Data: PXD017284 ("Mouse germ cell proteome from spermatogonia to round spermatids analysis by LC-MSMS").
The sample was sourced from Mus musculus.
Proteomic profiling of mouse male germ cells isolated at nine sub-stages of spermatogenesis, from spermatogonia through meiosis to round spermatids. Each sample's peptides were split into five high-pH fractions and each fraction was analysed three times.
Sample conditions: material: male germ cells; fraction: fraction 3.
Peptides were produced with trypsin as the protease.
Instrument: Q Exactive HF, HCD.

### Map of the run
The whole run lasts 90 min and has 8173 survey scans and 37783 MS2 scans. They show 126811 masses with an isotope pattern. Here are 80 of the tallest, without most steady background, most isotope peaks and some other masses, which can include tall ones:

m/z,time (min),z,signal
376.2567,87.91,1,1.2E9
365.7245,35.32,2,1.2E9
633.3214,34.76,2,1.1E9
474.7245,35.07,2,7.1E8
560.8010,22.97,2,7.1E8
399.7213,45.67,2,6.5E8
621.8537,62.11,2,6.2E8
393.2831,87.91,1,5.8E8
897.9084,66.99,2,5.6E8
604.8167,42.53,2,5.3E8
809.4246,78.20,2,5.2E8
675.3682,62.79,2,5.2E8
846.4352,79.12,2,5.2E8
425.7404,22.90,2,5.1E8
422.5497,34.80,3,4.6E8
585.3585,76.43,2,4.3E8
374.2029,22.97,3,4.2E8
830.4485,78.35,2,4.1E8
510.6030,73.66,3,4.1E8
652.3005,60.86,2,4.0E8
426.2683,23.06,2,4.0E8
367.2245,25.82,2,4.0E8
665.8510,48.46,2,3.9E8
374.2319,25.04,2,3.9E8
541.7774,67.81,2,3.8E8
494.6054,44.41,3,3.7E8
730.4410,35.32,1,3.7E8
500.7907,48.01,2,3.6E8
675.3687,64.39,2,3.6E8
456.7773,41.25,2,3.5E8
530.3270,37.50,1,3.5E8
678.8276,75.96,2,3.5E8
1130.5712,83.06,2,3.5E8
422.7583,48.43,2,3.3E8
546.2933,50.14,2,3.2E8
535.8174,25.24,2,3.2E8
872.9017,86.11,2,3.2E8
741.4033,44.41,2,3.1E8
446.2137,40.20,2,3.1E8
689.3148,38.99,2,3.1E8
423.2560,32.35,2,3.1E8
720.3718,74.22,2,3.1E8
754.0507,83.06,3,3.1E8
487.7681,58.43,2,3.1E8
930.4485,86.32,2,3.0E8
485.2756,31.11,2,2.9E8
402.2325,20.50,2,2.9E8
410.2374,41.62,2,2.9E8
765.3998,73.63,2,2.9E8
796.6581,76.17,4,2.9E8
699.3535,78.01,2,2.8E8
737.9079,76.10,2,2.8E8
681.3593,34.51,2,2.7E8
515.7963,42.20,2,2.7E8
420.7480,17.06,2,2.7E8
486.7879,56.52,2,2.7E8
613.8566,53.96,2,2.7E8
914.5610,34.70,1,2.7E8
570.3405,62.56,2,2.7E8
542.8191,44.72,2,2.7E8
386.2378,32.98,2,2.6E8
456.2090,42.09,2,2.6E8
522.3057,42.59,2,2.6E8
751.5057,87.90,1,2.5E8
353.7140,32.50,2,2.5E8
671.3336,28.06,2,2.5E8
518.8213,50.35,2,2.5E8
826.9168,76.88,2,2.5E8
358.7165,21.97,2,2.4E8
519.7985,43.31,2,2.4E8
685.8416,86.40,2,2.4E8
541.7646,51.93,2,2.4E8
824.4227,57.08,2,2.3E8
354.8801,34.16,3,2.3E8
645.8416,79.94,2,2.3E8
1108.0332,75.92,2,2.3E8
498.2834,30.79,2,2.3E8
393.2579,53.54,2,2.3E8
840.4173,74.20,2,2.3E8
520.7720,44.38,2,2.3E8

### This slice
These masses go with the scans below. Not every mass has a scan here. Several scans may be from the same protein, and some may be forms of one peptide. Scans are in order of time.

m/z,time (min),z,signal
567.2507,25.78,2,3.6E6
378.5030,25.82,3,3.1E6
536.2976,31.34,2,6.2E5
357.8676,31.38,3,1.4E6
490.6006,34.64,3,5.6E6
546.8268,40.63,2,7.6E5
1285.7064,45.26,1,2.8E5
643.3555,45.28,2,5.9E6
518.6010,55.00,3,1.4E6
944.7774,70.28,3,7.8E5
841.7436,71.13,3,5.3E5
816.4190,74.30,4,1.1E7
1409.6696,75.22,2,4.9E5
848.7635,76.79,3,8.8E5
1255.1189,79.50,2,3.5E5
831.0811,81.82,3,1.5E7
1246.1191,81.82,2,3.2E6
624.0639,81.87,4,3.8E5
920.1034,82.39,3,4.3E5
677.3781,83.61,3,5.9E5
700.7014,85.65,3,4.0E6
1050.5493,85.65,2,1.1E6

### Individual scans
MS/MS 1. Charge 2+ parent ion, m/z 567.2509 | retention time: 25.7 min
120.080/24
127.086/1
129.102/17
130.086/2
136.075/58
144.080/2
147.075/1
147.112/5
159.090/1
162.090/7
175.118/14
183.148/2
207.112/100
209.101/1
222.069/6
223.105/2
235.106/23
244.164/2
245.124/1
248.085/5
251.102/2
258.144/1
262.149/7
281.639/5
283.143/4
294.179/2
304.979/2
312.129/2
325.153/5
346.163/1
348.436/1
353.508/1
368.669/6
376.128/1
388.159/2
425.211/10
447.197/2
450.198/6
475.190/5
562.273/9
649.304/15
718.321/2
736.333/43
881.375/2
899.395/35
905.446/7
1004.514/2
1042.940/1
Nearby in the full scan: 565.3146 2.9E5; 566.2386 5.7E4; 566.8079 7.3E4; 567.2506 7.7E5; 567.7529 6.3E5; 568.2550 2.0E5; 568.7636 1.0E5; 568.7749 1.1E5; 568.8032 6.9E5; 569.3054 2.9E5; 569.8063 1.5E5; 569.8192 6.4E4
Labelled peaks:
mz,ion
175.118,y1 +R
262.149,y2 +S
425.211,y3 +Y
562.273,y4 +H
281.639,y4^2
649.304,y5 +S
325.153,y5^2
736.333,y6 +S
368.669,y6^2
899.395,y7 +Y
450.198,y7^2
235.106,b2 +SF
245.124,y2-NH3
718.321,y6-H2O
881.375,y7-H2O
207.112,a2
223.105,int(YS-CO)
251.102,int(YS)
312.129,int(SSH)
388.159,int(SHY)
475.190,int(YSSH)
120.080,immonium F
136.075,immonium Y
Candidates, best first: {"SFYSSHYSR": "99%"}

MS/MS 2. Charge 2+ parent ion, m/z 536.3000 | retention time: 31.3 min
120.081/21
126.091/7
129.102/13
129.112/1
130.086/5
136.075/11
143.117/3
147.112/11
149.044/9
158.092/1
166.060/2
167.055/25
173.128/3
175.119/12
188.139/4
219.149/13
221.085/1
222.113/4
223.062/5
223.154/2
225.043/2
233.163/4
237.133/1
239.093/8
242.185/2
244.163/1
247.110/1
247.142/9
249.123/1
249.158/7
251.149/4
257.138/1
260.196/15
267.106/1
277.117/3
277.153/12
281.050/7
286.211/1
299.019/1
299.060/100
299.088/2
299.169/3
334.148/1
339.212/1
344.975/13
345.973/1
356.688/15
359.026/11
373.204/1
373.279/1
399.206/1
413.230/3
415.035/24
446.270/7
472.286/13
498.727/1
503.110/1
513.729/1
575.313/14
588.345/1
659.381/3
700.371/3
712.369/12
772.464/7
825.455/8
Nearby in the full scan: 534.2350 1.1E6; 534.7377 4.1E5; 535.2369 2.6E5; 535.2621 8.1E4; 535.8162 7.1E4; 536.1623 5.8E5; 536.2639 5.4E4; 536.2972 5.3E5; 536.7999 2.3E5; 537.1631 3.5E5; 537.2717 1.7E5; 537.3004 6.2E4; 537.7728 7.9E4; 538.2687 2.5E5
Labelled peaks:
mz,ion
175.119,y1 +R
446.270,y4 +ATV
575.313,y5 +E
712.369,y6 +H
356.688,y6^2
825.455,y7 +L
413.230,y7^2
247.142,b2 +VF
158.092,y1-NH3
219.149,a2
120.081,immonium F
129.112,immonium R
Candidates, best first: {"VFLHEATVR": "98%"}

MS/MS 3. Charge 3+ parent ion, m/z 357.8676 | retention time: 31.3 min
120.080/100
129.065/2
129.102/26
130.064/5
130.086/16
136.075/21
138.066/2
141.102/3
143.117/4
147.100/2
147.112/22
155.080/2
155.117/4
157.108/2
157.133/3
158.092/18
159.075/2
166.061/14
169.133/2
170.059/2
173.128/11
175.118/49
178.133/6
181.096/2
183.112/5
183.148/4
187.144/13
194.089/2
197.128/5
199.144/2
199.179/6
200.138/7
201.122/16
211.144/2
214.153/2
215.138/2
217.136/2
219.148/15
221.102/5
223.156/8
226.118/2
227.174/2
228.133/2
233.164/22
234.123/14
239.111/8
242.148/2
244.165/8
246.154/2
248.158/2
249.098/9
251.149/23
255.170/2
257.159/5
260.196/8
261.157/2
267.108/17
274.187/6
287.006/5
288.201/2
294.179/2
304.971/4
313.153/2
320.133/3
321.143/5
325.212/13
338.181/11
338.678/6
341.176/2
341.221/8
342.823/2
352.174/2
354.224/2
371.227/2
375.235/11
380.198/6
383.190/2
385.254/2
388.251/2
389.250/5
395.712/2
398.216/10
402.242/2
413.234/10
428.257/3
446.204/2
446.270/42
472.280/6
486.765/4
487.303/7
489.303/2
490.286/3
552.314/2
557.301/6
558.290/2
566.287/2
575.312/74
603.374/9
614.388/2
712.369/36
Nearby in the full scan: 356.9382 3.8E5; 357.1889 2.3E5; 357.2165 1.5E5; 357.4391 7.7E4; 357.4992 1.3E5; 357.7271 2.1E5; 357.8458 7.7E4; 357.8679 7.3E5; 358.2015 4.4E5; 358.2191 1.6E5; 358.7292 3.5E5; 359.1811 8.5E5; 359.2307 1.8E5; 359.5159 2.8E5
Same neutral mass as scan 2, in a different charge state and at about the same time. Shared peaks include scan 2's y1, y4, y5, y6 and y7^2.
Labelled peaks:
mz,ion
175.118,y1 +R
274.187,y2 +V
375.235,y3 +T
446.270,y4 +A
575.312,y5 +E
712.369,y6 +H
413.234,y7^2 +L
486.765,y8^2 +F
157.108,y1-H2O
158.092,y1-NH3
257.159,y2-NH3
428.257,y4-H2O
557.301,y5-H2O
558.290,y5-NH3
219.148,a2
173.128,int(TV-CO)
183.112,int(TV-H2O)
201.122,int(TV)
223.156,int(LH-CO)
233.164,int(FL-CO)
239.111,int(HE-CO)
249.098,int(HE-H2O)
251.149,int(LH)
261.157,int(FL)
267.108,int(HE)
398.216,int(FLH)
120.080,immonium F
Candidates, best first: {"VFLHEATVR": "99%"}

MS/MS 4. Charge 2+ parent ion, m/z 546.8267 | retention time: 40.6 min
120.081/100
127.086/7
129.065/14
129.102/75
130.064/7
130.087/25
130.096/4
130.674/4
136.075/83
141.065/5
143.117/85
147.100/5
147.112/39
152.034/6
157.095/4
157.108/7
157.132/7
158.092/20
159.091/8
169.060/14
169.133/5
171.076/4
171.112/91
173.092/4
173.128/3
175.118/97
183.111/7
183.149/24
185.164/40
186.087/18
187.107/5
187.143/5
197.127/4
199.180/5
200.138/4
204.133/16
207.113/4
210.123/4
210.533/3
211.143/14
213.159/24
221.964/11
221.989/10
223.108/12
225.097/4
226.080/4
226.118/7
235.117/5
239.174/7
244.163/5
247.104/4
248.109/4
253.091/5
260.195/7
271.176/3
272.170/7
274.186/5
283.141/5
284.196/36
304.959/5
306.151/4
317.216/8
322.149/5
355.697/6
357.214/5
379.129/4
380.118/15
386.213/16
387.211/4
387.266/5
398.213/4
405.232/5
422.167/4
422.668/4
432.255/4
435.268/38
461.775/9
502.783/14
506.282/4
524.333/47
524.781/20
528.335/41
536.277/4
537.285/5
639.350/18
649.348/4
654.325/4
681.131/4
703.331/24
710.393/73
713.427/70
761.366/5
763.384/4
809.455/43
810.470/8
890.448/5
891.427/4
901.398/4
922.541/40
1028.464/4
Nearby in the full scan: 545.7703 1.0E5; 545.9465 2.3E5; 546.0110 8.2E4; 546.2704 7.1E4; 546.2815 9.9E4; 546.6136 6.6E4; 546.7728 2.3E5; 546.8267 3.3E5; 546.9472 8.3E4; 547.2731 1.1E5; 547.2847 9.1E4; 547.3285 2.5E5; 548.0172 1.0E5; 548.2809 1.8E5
Labelled peaks:
mz,ion
175.118,y1 +R
274.186,y2 +V
387.266,y3 +L
524.333,y4 +H
639.350,y5 +D
710.393,y6 +A
355.697,y6^2
809.455,y7 +V
405.232,y7^2
922.541,y8 +L
461.775,y8^2
171.112,b2 +AV
284.196,b3 +L
157.108,y1-H2O
158.092,y1-NH3
143.117,a2
Candidates, best first: {"AVLVADHLVR": "99%"}

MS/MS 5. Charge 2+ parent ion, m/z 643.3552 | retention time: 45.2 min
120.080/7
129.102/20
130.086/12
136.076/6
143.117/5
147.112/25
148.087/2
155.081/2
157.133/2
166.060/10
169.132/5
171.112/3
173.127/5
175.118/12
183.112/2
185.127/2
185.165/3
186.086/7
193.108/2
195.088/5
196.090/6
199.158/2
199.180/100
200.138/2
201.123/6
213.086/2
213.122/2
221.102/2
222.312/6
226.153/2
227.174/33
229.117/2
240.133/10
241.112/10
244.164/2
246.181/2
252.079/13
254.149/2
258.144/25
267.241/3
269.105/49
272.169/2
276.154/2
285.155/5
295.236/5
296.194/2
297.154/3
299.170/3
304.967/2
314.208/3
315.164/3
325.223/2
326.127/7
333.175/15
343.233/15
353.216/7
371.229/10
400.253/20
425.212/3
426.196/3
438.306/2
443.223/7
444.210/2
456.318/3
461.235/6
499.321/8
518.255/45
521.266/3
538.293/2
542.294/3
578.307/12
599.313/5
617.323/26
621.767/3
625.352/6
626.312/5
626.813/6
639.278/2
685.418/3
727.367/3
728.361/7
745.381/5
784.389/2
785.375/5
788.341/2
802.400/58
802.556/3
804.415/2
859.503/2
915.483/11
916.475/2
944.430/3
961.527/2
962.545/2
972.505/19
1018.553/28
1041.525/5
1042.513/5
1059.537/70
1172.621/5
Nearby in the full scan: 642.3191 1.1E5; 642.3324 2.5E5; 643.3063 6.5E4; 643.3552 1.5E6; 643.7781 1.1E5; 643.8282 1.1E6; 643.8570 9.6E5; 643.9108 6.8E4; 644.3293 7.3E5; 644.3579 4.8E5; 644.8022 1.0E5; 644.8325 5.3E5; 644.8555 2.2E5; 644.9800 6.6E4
Labelled peaks:
mz,ion
147.112,y1 +K
276.154,y2 +E
333.175,y3 +G
461.235,y4 +Q
518.255,y5 +G
617.323,y6 +V
745.381,y7 +Q
802.400,y8 +G
915.483,y9 +L
972.505,y10 +G
1059.537,y11 +S
1172.621,y12 +L
227.174,b2 +LL
314.208,b3 +S
371.229,b4 +G
129.102,y1-H2O
130.086,y1-NH3
258.144,y2-H2O
315.164,y3-H2O
443.223,y4-H2O
444.210,y4-NH3
599.313,y6-H2O
727.367,y7-H2O
728.361,y7-NH3
784.389,y8-H2O
785.375,y8-NH3
1041.525,y11-H2O
1042.513,y11-NH3
521.266,y11-H2O^2
578.307,y12-NH3^2
296.194,b3-H2O
353.216,b4-H2O
199.180,a2
343.233,a4
143.117,int(GL-CO)
171.112,int(GL)
173.127,int(LS-CO)
183.112,int(LS-H2O)
186.086,int(GQ)
201.123,int(LS)
285.155,int(GQV)
299.170,int(LGQ)
Candidates, best first: {"LLSGLGQVGQGEK": "99%"}

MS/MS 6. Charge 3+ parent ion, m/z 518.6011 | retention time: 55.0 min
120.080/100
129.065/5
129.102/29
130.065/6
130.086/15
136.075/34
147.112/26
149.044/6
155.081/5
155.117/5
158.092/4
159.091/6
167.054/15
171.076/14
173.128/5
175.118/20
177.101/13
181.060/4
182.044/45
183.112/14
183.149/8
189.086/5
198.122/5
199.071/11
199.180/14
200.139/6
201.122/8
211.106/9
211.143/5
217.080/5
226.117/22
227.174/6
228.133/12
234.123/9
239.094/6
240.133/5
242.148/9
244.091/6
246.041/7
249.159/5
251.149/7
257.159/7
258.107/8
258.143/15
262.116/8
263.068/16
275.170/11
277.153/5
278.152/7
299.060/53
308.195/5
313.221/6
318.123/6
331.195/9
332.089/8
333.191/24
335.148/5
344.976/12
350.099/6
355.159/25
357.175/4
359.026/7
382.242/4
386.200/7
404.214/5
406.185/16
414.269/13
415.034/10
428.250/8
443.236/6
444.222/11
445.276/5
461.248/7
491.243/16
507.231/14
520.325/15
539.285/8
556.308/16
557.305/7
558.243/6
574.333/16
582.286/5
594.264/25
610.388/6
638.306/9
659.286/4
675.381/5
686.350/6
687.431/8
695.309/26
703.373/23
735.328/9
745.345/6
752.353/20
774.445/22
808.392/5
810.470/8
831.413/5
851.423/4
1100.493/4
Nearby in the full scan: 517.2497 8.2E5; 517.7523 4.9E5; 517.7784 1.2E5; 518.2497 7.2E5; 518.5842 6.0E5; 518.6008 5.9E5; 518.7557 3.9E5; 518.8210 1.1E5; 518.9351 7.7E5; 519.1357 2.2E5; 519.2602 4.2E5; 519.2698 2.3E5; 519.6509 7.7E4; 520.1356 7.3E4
Labelled peaks:
mz,ion
147.112,y1 +K
275.170,y2 +Q
404.214,y3 +E
491.243,y4 +S
638.306,y5 +F
752.353,y6 +N
851.423,y7 +V
200.139,b2 +KA
313.221,b3 +L
428.250,b4 +D
556.308,b5 +Q
703.373,b6 +F
129.102,y1-H2O
130.086,y1-NH3
257.159,y2-H2O
258.143,y2-NH3
386.200,y3-H2O
735.328,y6-NH3
183.112,b2-NH3
539.285,b5-NH3
686.350,b6-NH3
675.381,a6
357.175,int(LDQ)
120.080,immonium F
Candidates, best first: {"KALDQFVNFSEQK": "99%"}

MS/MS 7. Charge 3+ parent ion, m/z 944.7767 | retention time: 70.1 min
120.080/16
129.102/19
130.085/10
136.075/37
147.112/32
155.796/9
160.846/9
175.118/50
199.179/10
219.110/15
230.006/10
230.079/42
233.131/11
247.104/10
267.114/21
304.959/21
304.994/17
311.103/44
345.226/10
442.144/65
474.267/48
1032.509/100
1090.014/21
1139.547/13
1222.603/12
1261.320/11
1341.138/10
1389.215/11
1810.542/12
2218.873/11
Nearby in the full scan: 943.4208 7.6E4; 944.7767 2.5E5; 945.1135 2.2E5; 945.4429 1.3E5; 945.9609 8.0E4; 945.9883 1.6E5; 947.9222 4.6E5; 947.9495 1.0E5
Labelled peaks:
mz,ion
175.118,y1 +R
345.226,y3 +GL
474.267,y4 +E
1032.509,y20^2
1090.014,y21^2 +D
1139.547,y22^2 +V
311.103,b2 +YM[Oxidation]
442.144,b3 +M
247.104,b2-CH4SO
136.075,immonium Y
Candidates, best first: {"YM[Oxidation]MIVDPAISSAGPAGSYRPYDEGLR": "85%", "YMM[Oxidation]IVDPAISSAGPAGSYRPYDEGLR": "5%"}

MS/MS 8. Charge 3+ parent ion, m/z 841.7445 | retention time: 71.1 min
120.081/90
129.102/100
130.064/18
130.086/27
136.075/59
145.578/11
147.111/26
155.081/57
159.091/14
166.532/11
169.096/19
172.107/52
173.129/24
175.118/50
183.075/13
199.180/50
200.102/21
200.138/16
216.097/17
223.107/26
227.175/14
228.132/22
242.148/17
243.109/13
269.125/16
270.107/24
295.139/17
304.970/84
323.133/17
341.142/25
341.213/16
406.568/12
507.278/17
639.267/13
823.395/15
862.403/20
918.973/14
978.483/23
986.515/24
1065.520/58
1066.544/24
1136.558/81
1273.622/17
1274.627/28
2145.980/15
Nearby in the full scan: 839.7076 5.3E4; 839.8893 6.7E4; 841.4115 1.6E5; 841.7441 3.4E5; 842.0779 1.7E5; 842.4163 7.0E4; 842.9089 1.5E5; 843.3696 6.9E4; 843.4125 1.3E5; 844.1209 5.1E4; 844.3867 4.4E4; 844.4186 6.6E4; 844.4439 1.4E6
Labelled peaks:
mz,ion
175.118,y1 +R
978.483,y9
1065.520,y10 +S
1136.558,y11 +A
1273.622,y12 +H
862.403,y16^2
200.102,b2 +QA
183.075,b2-NH3
269.125,b3-H2O
270.107,b3-NH3
341.142,b4-NH3
172.107,a2
199.180,int(LL-CO)
216.097,int(SQ)
227.175,int(LL)
242.148,int(QL)
120.081,immonium F
136.075,immonium Y
1274.627,y12 13C
Candidates, best first: {"QASASQLLGETYHASGTELAGFQR with an M+1 precursor": "90%"}

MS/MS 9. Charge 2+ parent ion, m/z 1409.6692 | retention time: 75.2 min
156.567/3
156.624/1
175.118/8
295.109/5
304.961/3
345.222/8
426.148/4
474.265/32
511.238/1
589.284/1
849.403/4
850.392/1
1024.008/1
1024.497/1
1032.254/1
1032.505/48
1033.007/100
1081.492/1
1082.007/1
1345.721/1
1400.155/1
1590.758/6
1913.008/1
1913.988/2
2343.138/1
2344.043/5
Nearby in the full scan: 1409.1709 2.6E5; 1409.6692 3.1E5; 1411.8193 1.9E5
Labelled peaks:
mz,ion
175.118,y1 +R
345.222,y3 +GL
474.265,y4 +E
589.284,y5 +D
849.403,y7 +PY
1032.505,y20^2
295.109,b2 +YM
426.148,b3 +M
1590.758,y15-H2O
1081.492,y21-NH3^2
1400.155,precursor-NH3^2
1033.007,y20^2 13C
Candidates, best first: {"YMMIVDPAISSAGPAGSYRPYDEGLR with an M+2 precursor": "90%"}

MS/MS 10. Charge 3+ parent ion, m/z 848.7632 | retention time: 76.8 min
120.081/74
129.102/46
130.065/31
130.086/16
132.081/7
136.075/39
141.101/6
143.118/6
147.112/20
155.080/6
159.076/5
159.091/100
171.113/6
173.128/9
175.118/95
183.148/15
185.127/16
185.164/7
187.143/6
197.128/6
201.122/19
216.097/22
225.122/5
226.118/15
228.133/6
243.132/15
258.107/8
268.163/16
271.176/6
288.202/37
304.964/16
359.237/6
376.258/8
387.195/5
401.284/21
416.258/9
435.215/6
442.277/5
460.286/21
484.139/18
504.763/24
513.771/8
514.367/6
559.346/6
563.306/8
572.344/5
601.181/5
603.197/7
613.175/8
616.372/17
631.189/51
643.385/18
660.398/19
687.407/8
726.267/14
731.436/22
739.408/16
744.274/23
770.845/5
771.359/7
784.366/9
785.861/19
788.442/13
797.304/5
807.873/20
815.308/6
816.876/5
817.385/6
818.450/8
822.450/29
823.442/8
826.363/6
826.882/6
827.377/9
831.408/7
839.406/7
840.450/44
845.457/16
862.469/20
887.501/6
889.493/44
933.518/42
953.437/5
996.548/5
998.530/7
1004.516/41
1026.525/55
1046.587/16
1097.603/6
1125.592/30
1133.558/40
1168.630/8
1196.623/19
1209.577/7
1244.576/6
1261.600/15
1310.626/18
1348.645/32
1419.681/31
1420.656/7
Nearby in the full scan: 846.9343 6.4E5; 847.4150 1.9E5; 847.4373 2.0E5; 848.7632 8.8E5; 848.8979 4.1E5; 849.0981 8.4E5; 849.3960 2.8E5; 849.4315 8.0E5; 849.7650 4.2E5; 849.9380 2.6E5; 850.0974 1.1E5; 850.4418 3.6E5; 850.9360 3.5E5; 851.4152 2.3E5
Labelled peaks:
mz,ion
175.118,y1 +R
288.202,y2 +L
401.284,y3 +L
514.367,y4 +I
788.442,y6 +NC[Carbamidomethyl]
889.493,y7 +T
1004.516,y8 +D
1133.558,y9 +E
1261.600,y10 +Q
1348.645,y11 +S
1419.681,y12 +A
739.408,b7
840.450,b8 +T
1026.525,b9 +W
513.771,b9^2
1125.592,b10 +V
563.306,b10^2
1196.623,b11 +A
271.176,y2-NH3
1244.576,y10-NH3
822.450,b8-H2O
504.763,b9-H2O^2
1097.603,a10
143.118,int(LG-CO)
159.076,int(AS)
171.113,int(LG)
173.128,int(SL-CO)
201.122,int(SL)
216.097,int(SQ)
258.107,int(QE)
268.163,int(PLG)
159.091,immonium W
Candidates, best first: {"RPLGDSLTWVASQEDTNC[Carbamidomethyl]ILLR": "99%"}

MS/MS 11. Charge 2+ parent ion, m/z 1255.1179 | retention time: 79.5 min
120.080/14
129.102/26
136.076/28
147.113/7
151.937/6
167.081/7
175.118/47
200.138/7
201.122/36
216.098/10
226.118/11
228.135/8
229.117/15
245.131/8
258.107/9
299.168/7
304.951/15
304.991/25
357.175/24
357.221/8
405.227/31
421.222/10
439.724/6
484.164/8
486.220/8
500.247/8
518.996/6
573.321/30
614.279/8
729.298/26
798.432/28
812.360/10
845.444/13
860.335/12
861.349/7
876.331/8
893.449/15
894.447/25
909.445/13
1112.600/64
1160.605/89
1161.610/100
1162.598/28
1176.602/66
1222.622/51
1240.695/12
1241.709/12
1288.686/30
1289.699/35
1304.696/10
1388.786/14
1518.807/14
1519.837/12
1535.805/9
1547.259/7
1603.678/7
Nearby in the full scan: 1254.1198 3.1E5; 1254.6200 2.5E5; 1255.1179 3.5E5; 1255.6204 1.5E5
Labelled peaks:
mz,ion
175.118,y1 +R
405.227,y3 +MV
893.449,y7
1160.605,y10 +PGL
1288.686,y11 +K
1518.807,y13 +MV
229.117,b2 +DI
357.175,b3 +Q
486.220,b4 +E
614.279,b6 +GA
729.298,b7 +D
876.331,b8 +M[Oxidation]
201.122,a2
258.107,int(EGA)
136.076,immonium Y
894.447,y7 13C
1161.610,y10 13C
1289.699,y11 13C
Candidates, best first: {"DIQEGADM[Oxidation]LMVKPGLPYLDMVR with an M+2 precursor": "90%", "DIQEGADMLM[Oxidation]VKPGLPYLDMVR with an M+2 precursor": "5%"}

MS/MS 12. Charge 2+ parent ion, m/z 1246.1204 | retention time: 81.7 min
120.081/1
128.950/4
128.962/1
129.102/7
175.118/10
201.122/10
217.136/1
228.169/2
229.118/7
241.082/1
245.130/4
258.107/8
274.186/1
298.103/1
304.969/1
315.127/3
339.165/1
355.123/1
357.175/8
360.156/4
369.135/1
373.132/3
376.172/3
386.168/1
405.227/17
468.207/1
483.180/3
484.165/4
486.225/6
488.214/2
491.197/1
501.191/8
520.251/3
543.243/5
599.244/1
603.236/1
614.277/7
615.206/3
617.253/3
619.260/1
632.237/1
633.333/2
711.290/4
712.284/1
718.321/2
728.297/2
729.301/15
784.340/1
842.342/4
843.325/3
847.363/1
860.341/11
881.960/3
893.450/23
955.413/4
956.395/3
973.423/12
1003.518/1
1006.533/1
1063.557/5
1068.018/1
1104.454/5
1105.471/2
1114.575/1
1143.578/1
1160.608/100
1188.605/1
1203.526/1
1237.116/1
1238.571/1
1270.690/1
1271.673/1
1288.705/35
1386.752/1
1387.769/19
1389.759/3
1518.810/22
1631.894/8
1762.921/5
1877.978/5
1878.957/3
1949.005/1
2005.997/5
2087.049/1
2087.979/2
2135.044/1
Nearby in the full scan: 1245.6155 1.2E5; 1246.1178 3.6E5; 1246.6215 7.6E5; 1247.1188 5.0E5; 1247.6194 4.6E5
Labelled peaks:
mz,ion
175.118,y1 +R
274.186,y2 +V
405.227,y3 +M
520.251,y4 +D
633.333,y5 +L
893.450,y7 +PY
1006.533,y8 +L
1063.557,y9 +G
1160.608,y10 +P
1288.705,y11 +K
1387.769,y12 +V
1518.810,y13 +M
1631.894,y14 +L
1762.921,y15 +M
881.960,y15^2
1877.978,y16 +D
1949.005,y17 +A
2005.997,y18 +G
1003.518,y18^2
2135.044,y19 +E
1068.018,y19^2
1188.605,y21^2 +IQ
229.118,b2 +DI
357.175,b3 +Q
486.225,b4 +E
543.243,b5 +G
614.277,b6 +A
729.301,b7 +D
860.341,b8 +M
973.423,b9 +L
1104.454,b10 +M
1203.526,b11 +V
1143.578,y10-NH3
1270.690,y11-H2O
1271.673,y11-NH3
339.165,b3-H2O
468.207,b4-H2O
711.290,b7-H2O
712.284,b7-NH3
842.342,b8-H2O
843.325,b8-NH3
955.413,b9-H2O
956.395,b9-NH3
201.122,a2
1237.116,precursor-H2O^2
217.136,int(ML-CO)
228.169,int(VK)
245.130,int(ML)
258.107,int(QE)
315.127,int(QEG)
360.156,int(DML)
373.132,int(EGAD)
376.172,int(MLM)
386.168,int(QEGA)
491.197,int(DMLM)
Candidates, best first: {"DIQEGADMLMVKPGLPYLDMVR": "99%"}

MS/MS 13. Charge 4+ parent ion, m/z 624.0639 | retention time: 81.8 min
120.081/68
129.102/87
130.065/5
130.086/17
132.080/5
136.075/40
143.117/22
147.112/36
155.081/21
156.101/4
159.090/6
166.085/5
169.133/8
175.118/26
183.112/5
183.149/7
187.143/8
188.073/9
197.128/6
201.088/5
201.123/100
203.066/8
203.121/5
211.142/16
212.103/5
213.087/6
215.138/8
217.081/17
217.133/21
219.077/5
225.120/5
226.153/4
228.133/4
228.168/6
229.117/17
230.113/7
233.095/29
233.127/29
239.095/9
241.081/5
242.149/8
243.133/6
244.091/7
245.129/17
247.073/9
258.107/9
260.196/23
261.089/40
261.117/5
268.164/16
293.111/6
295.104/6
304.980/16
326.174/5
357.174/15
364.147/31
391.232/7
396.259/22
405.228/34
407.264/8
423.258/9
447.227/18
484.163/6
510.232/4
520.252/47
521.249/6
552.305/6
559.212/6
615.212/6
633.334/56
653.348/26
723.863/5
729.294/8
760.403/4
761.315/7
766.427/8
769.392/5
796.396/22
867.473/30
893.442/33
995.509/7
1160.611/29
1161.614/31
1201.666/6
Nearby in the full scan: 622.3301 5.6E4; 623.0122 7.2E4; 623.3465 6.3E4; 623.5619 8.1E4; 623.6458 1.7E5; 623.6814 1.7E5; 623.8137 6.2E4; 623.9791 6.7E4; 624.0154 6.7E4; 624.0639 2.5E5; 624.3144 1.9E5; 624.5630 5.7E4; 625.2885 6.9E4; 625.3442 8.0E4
Labelled peaks:
mz,ion
175.118,y1 +R
405.228,y3 +MV
203.121,y3^2
520.252,y4 +D
633.334,y5 +L
796.396,y6 +Y
893.442,y7 +P
447.227,y7^2
1160.611,y10 +PGL
229.117,b2 +DI
357.174,b3 +Q
729.294,b7
201.123,a2
244.091,int(GAD)
258.107,int(EGA)
268.164,int(PGL)
396.259,int(KPGL)
136.075,immonium Y
1161.614,y10 13C
Candidates, best first: {"DIQEGADMLMVKPGLPYLDMVR with an M+2 precursor": "90%"}

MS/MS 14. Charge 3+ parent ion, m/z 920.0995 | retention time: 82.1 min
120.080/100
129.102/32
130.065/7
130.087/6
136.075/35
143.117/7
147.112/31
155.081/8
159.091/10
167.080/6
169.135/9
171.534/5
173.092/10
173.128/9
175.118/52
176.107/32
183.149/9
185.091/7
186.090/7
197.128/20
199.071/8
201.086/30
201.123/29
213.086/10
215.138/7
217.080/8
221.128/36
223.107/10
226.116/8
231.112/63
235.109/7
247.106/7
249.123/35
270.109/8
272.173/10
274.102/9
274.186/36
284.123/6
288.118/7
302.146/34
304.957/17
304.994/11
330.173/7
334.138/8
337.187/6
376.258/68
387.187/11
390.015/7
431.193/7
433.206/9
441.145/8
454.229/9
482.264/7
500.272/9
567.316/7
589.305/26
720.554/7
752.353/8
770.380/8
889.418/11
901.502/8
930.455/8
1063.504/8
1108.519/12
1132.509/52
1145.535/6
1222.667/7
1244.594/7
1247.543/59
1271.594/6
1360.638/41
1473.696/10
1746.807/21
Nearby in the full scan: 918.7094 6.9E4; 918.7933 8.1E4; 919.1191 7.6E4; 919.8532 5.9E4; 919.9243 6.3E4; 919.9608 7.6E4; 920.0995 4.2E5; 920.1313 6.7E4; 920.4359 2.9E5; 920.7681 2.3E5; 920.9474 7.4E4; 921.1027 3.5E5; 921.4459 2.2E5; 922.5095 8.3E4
Labelled peaks:
mz,ion
175.118,y1 +R
274.186,y2 +V
589.305,y4 +WE
889.418,y6 +HY
1132.509,y9 +GGE
1247.543,y10 +D
1360.638,y11 +I
1473.696,y12 +L
1746.807,y15 +GDT
930.455,y16^2 +L
249.123,b2 +FT
231.112,b2-H2O
302.146,b3-H2O
431.193,b4-H2O
221.128,a2
155.081,int(TA-H2O)
173.092,int(TA)
173.128,int(TV-CO)
197.128,int(TL-H2O)
199.071,int(ES-H2O)
201.086,int(AE)
201.123,int(TV)
215.138,int(TL)
217.080,int(ES)
270.109,int(AES-H2O)
274.102,int(GDT)
288.118,int(AES)
387.187,int(LGDT)
120.080,immonium F
136.075,immonium Y
159.091,immonium W
Candidates, best first: {"FTAESYTVLGDTLIDGGEHYWEVR": "90%"}

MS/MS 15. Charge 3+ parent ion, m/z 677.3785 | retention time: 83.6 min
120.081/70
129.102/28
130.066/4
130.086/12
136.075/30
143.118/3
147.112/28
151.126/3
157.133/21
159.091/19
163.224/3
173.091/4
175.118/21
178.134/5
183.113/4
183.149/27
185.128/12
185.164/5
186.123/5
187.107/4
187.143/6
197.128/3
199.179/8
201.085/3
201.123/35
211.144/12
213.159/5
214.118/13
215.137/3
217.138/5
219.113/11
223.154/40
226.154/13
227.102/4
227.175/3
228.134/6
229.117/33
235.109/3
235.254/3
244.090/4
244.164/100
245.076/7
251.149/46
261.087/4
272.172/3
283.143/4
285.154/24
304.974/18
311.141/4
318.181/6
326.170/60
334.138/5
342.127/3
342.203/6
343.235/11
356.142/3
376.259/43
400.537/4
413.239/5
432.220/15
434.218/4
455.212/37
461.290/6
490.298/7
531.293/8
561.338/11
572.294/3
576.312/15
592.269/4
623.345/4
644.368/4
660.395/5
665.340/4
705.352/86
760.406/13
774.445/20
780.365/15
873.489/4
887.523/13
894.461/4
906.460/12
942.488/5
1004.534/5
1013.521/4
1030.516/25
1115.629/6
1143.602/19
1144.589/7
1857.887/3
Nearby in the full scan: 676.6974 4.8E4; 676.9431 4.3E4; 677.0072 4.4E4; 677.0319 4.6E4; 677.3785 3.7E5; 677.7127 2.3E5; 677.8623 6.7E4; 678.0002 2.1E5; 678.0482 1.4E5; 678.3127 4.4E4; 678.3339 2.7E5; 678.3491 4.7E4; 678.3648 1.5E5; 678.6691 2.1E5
Labelled peaks:
mz,ion
147.112,y1 +K
244.164,y2 +P
343.235,y3 +V
490.298,y4 +F
561.338,y5 +A
774.445,y7 +NV
887.523,y8 +L
1115.629,y10 +DL
251.149,b2 +HI
461.290,b4 +PL
576.312,b5 +D
705.352,b6 +E
1030.516,b9 +PID
1143.602,b10 +L
129.102,y1-H2O
130.086,y1-NH3
226.154,y2-H2O
223.154,a2
183.149,int(IP-CO)
186.123,int(NV-CO)
197.128,int(VP)
199.179,int(LL-CO)
201.123,int(LD-CO)
211.144,int(IP)
214.118,int(NV)
219.113,int(AF)
227.102,int(EP)
227.175,int(LL)
228.134,int(LN)
229.117,int(LD)
245.076,int(DE)
285.154,int(NVA)
318.181,int(VAF)
326.170,int(PLD)
342.127,int(DEP)
342.203,int(IDL)
432.220,int(NVAF)
455.212,int(PLDE)
120.081,immonium F
Candidates, best first: {"HIPLDEPIDLLNVAFVPK": "99%"}

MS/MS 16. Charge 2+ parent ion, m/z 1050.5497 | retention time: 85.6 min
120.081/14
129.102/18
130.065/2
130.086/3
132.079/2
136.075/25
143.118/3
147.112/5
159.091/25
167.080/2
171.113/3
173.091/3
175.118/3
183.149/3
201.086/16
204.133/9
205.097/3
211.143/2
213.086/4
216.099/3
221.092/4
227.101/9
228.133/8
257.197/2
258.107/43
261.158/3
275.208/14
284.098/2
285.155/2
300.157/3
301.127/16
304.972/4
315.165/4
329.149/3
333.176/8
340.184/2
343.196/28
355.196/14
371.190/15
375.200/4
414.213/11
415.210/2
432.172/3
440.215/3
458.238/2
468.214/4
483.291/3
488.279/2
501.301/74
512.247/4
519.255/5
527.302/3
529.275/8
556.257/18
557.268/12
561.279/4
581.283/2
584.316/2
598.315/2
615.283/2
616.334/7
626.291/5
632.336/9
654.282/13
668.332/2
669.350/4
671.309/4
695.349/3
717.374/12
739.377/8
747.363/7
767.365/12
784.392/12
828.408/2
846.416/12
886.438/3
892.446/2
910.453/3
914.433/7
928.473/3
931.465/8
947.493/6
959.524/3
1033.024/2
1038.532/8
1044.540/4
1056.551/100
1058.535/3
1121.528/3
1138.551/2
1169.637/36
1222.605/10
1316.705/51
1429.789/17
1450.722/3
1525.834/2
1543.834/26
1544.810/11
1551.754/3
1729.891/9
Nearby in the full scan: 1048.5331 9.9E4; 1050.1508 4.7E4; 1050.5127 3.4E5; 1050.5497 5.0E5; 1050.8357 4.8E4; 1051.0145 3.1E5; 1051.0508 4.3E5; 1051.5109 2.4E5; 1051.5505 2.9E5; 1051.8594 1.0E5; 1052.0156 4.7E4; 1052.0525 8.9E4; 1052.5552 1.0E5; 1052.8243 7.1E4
Labelled peaks:
mz,ion
147.112,y1 +K
275.208,y2 +K
501.301,y4 +PE
616.334,y5 +D
717.374,y6 +T
846.416,y7 +E
1056.551,y9 +PL
1169.637,y10 +L
1316.705,y11 +F
1429.789,y12 +L
1543.834,y13 +N
1729.891,y14 +W
201.086,b2 +AE
258.107,b3 +G
371.190,b4 +L
557.268,b5 +W
671.309,b6 +N
784.392,b7 +L
931.465,b8 +F
1044.540,b9 +L
129.102,y1-H2O
130.086,y1-NH3
257.197,y2-H2O
483.291,y4-H2O
598.315,y5-H2O
828.408,y7-H2O
1038.532,y9-H2O
1525.834,y13-H2O
654.282,b6-NH3
767.365,b7-NH3
914.433,b8-NH3
173.091,a2
343.196,a4
529.275,a5
143.118,int(GL-CO)
171.113,int(GL)
183.149,int(LP-CO)
211.143,int(LP)
213.086,int(DP)
227.101,int(PE)
228.133,int(NL)
261.158,int(LF)
301.127,int(WN)
340.184,int(PLE)
355.196,int(PEK)
375.200,int(NLF)
414.213,int(LWN)
556.257,int(PLETD)
561.279,int(WNLF)
120.081,immonium F
159.091,immonium W
Candidates, best first: {"AEGLWNLFLPLETDPEKK": "99%"}
Probable co-eluting peptide: YGINTTDIFQTVDLWEGK, charge 2, m/z 1050.51; its peaks: y2 204.133, b2 221.092, y3 333.176, y4 519.255, y5 632.336, y6 747.363, y10 1222.605, y12 1450.722, y13 1551.754

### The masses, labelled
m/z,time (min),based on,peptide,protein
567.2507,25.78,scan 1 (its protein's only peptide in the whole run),SFYSSHYSR,Pphln1 (rests on one peptide)
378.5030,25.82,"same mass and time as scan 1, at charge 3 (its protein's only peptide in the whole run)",SFYSSHYSR,Pphln1 (rests on one peptide)
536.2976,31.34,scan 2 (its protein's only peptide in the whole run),VFLHEATVR,Srebf2 (rests on one peptide)
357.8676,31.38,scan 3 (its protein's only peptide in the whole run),VFLHEATVR,Srebf2 (rests on one peptide)
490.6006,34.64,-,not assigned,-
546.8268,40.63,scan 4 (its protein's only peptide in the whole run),AVLVADHLVR,Dalrd3 (rests on one peptide)
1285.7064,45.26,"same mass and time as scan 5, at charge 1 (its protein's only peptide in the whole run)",LLSGLGQVGQGEK,Mms22l (rests on one peptide)
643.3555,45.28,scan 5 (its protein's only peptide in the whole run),LLSGLGQVGQGEK,Mms22l (rests on one peptide)
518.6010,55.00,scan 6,KALDQFVNFSEQK,Smc3
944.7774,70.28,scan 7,YM[Oxidation]MIVDPAISSAGPAGSYRPYDEGLR (site uncertain),Gaa
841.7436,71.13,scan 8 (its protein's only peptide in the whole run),QASASQLLGETYHASGTELAGFQR with an M+1 precursor,Srebf2 (rests on one peptide)
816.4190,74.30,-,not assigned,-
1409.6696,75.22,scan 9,YMMIVDPAISSAGPAGSYRPYDEGLR with an M+2 precursor,Gaa
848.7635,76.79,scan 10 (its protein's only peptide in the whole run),RPLGDSLTWVASQEDTNC[Carbamidomethyl]ILLR,Mis18a (rests on one peptide)
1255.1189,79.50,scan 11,DIQEGADM[Oxidation]LMVKPGLPYLDMVR with an M+2 precursor (site uncertain),Alad
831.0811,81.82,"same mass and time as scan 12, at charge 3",DIQEGADMLMVKPGLPYLDMVR,Alad
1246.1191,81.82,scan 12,DIQEGADMLMVKPGLPYLDMVR,Alad
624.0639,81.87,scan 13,DIQEGADMLMVKPGLPYLDMVR with an M+2 precursor,Alad
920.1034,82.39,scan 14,FTAESYTVLGDTLIDGGEHYWEVR,Fsd1
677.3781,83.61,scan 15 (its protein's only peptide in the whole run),HIPLDEPIDLLNVAFVPK,Asnsd1 (rests on one peptide)
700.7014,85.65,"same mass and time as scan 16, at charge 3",AEGLWNLFLPLETDPEKK,Acad12
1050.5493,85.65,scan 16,AEGLWNLFLPLETDPEKK,Acad12

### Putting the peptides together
- Scans 2, 3 and 8: 2 peptides of Sterol regulatory element-binding protein 2 (Srebf2, Q3U1N2). These scans cover residues 979-1002 and 1021-1029 of its 1130 residues.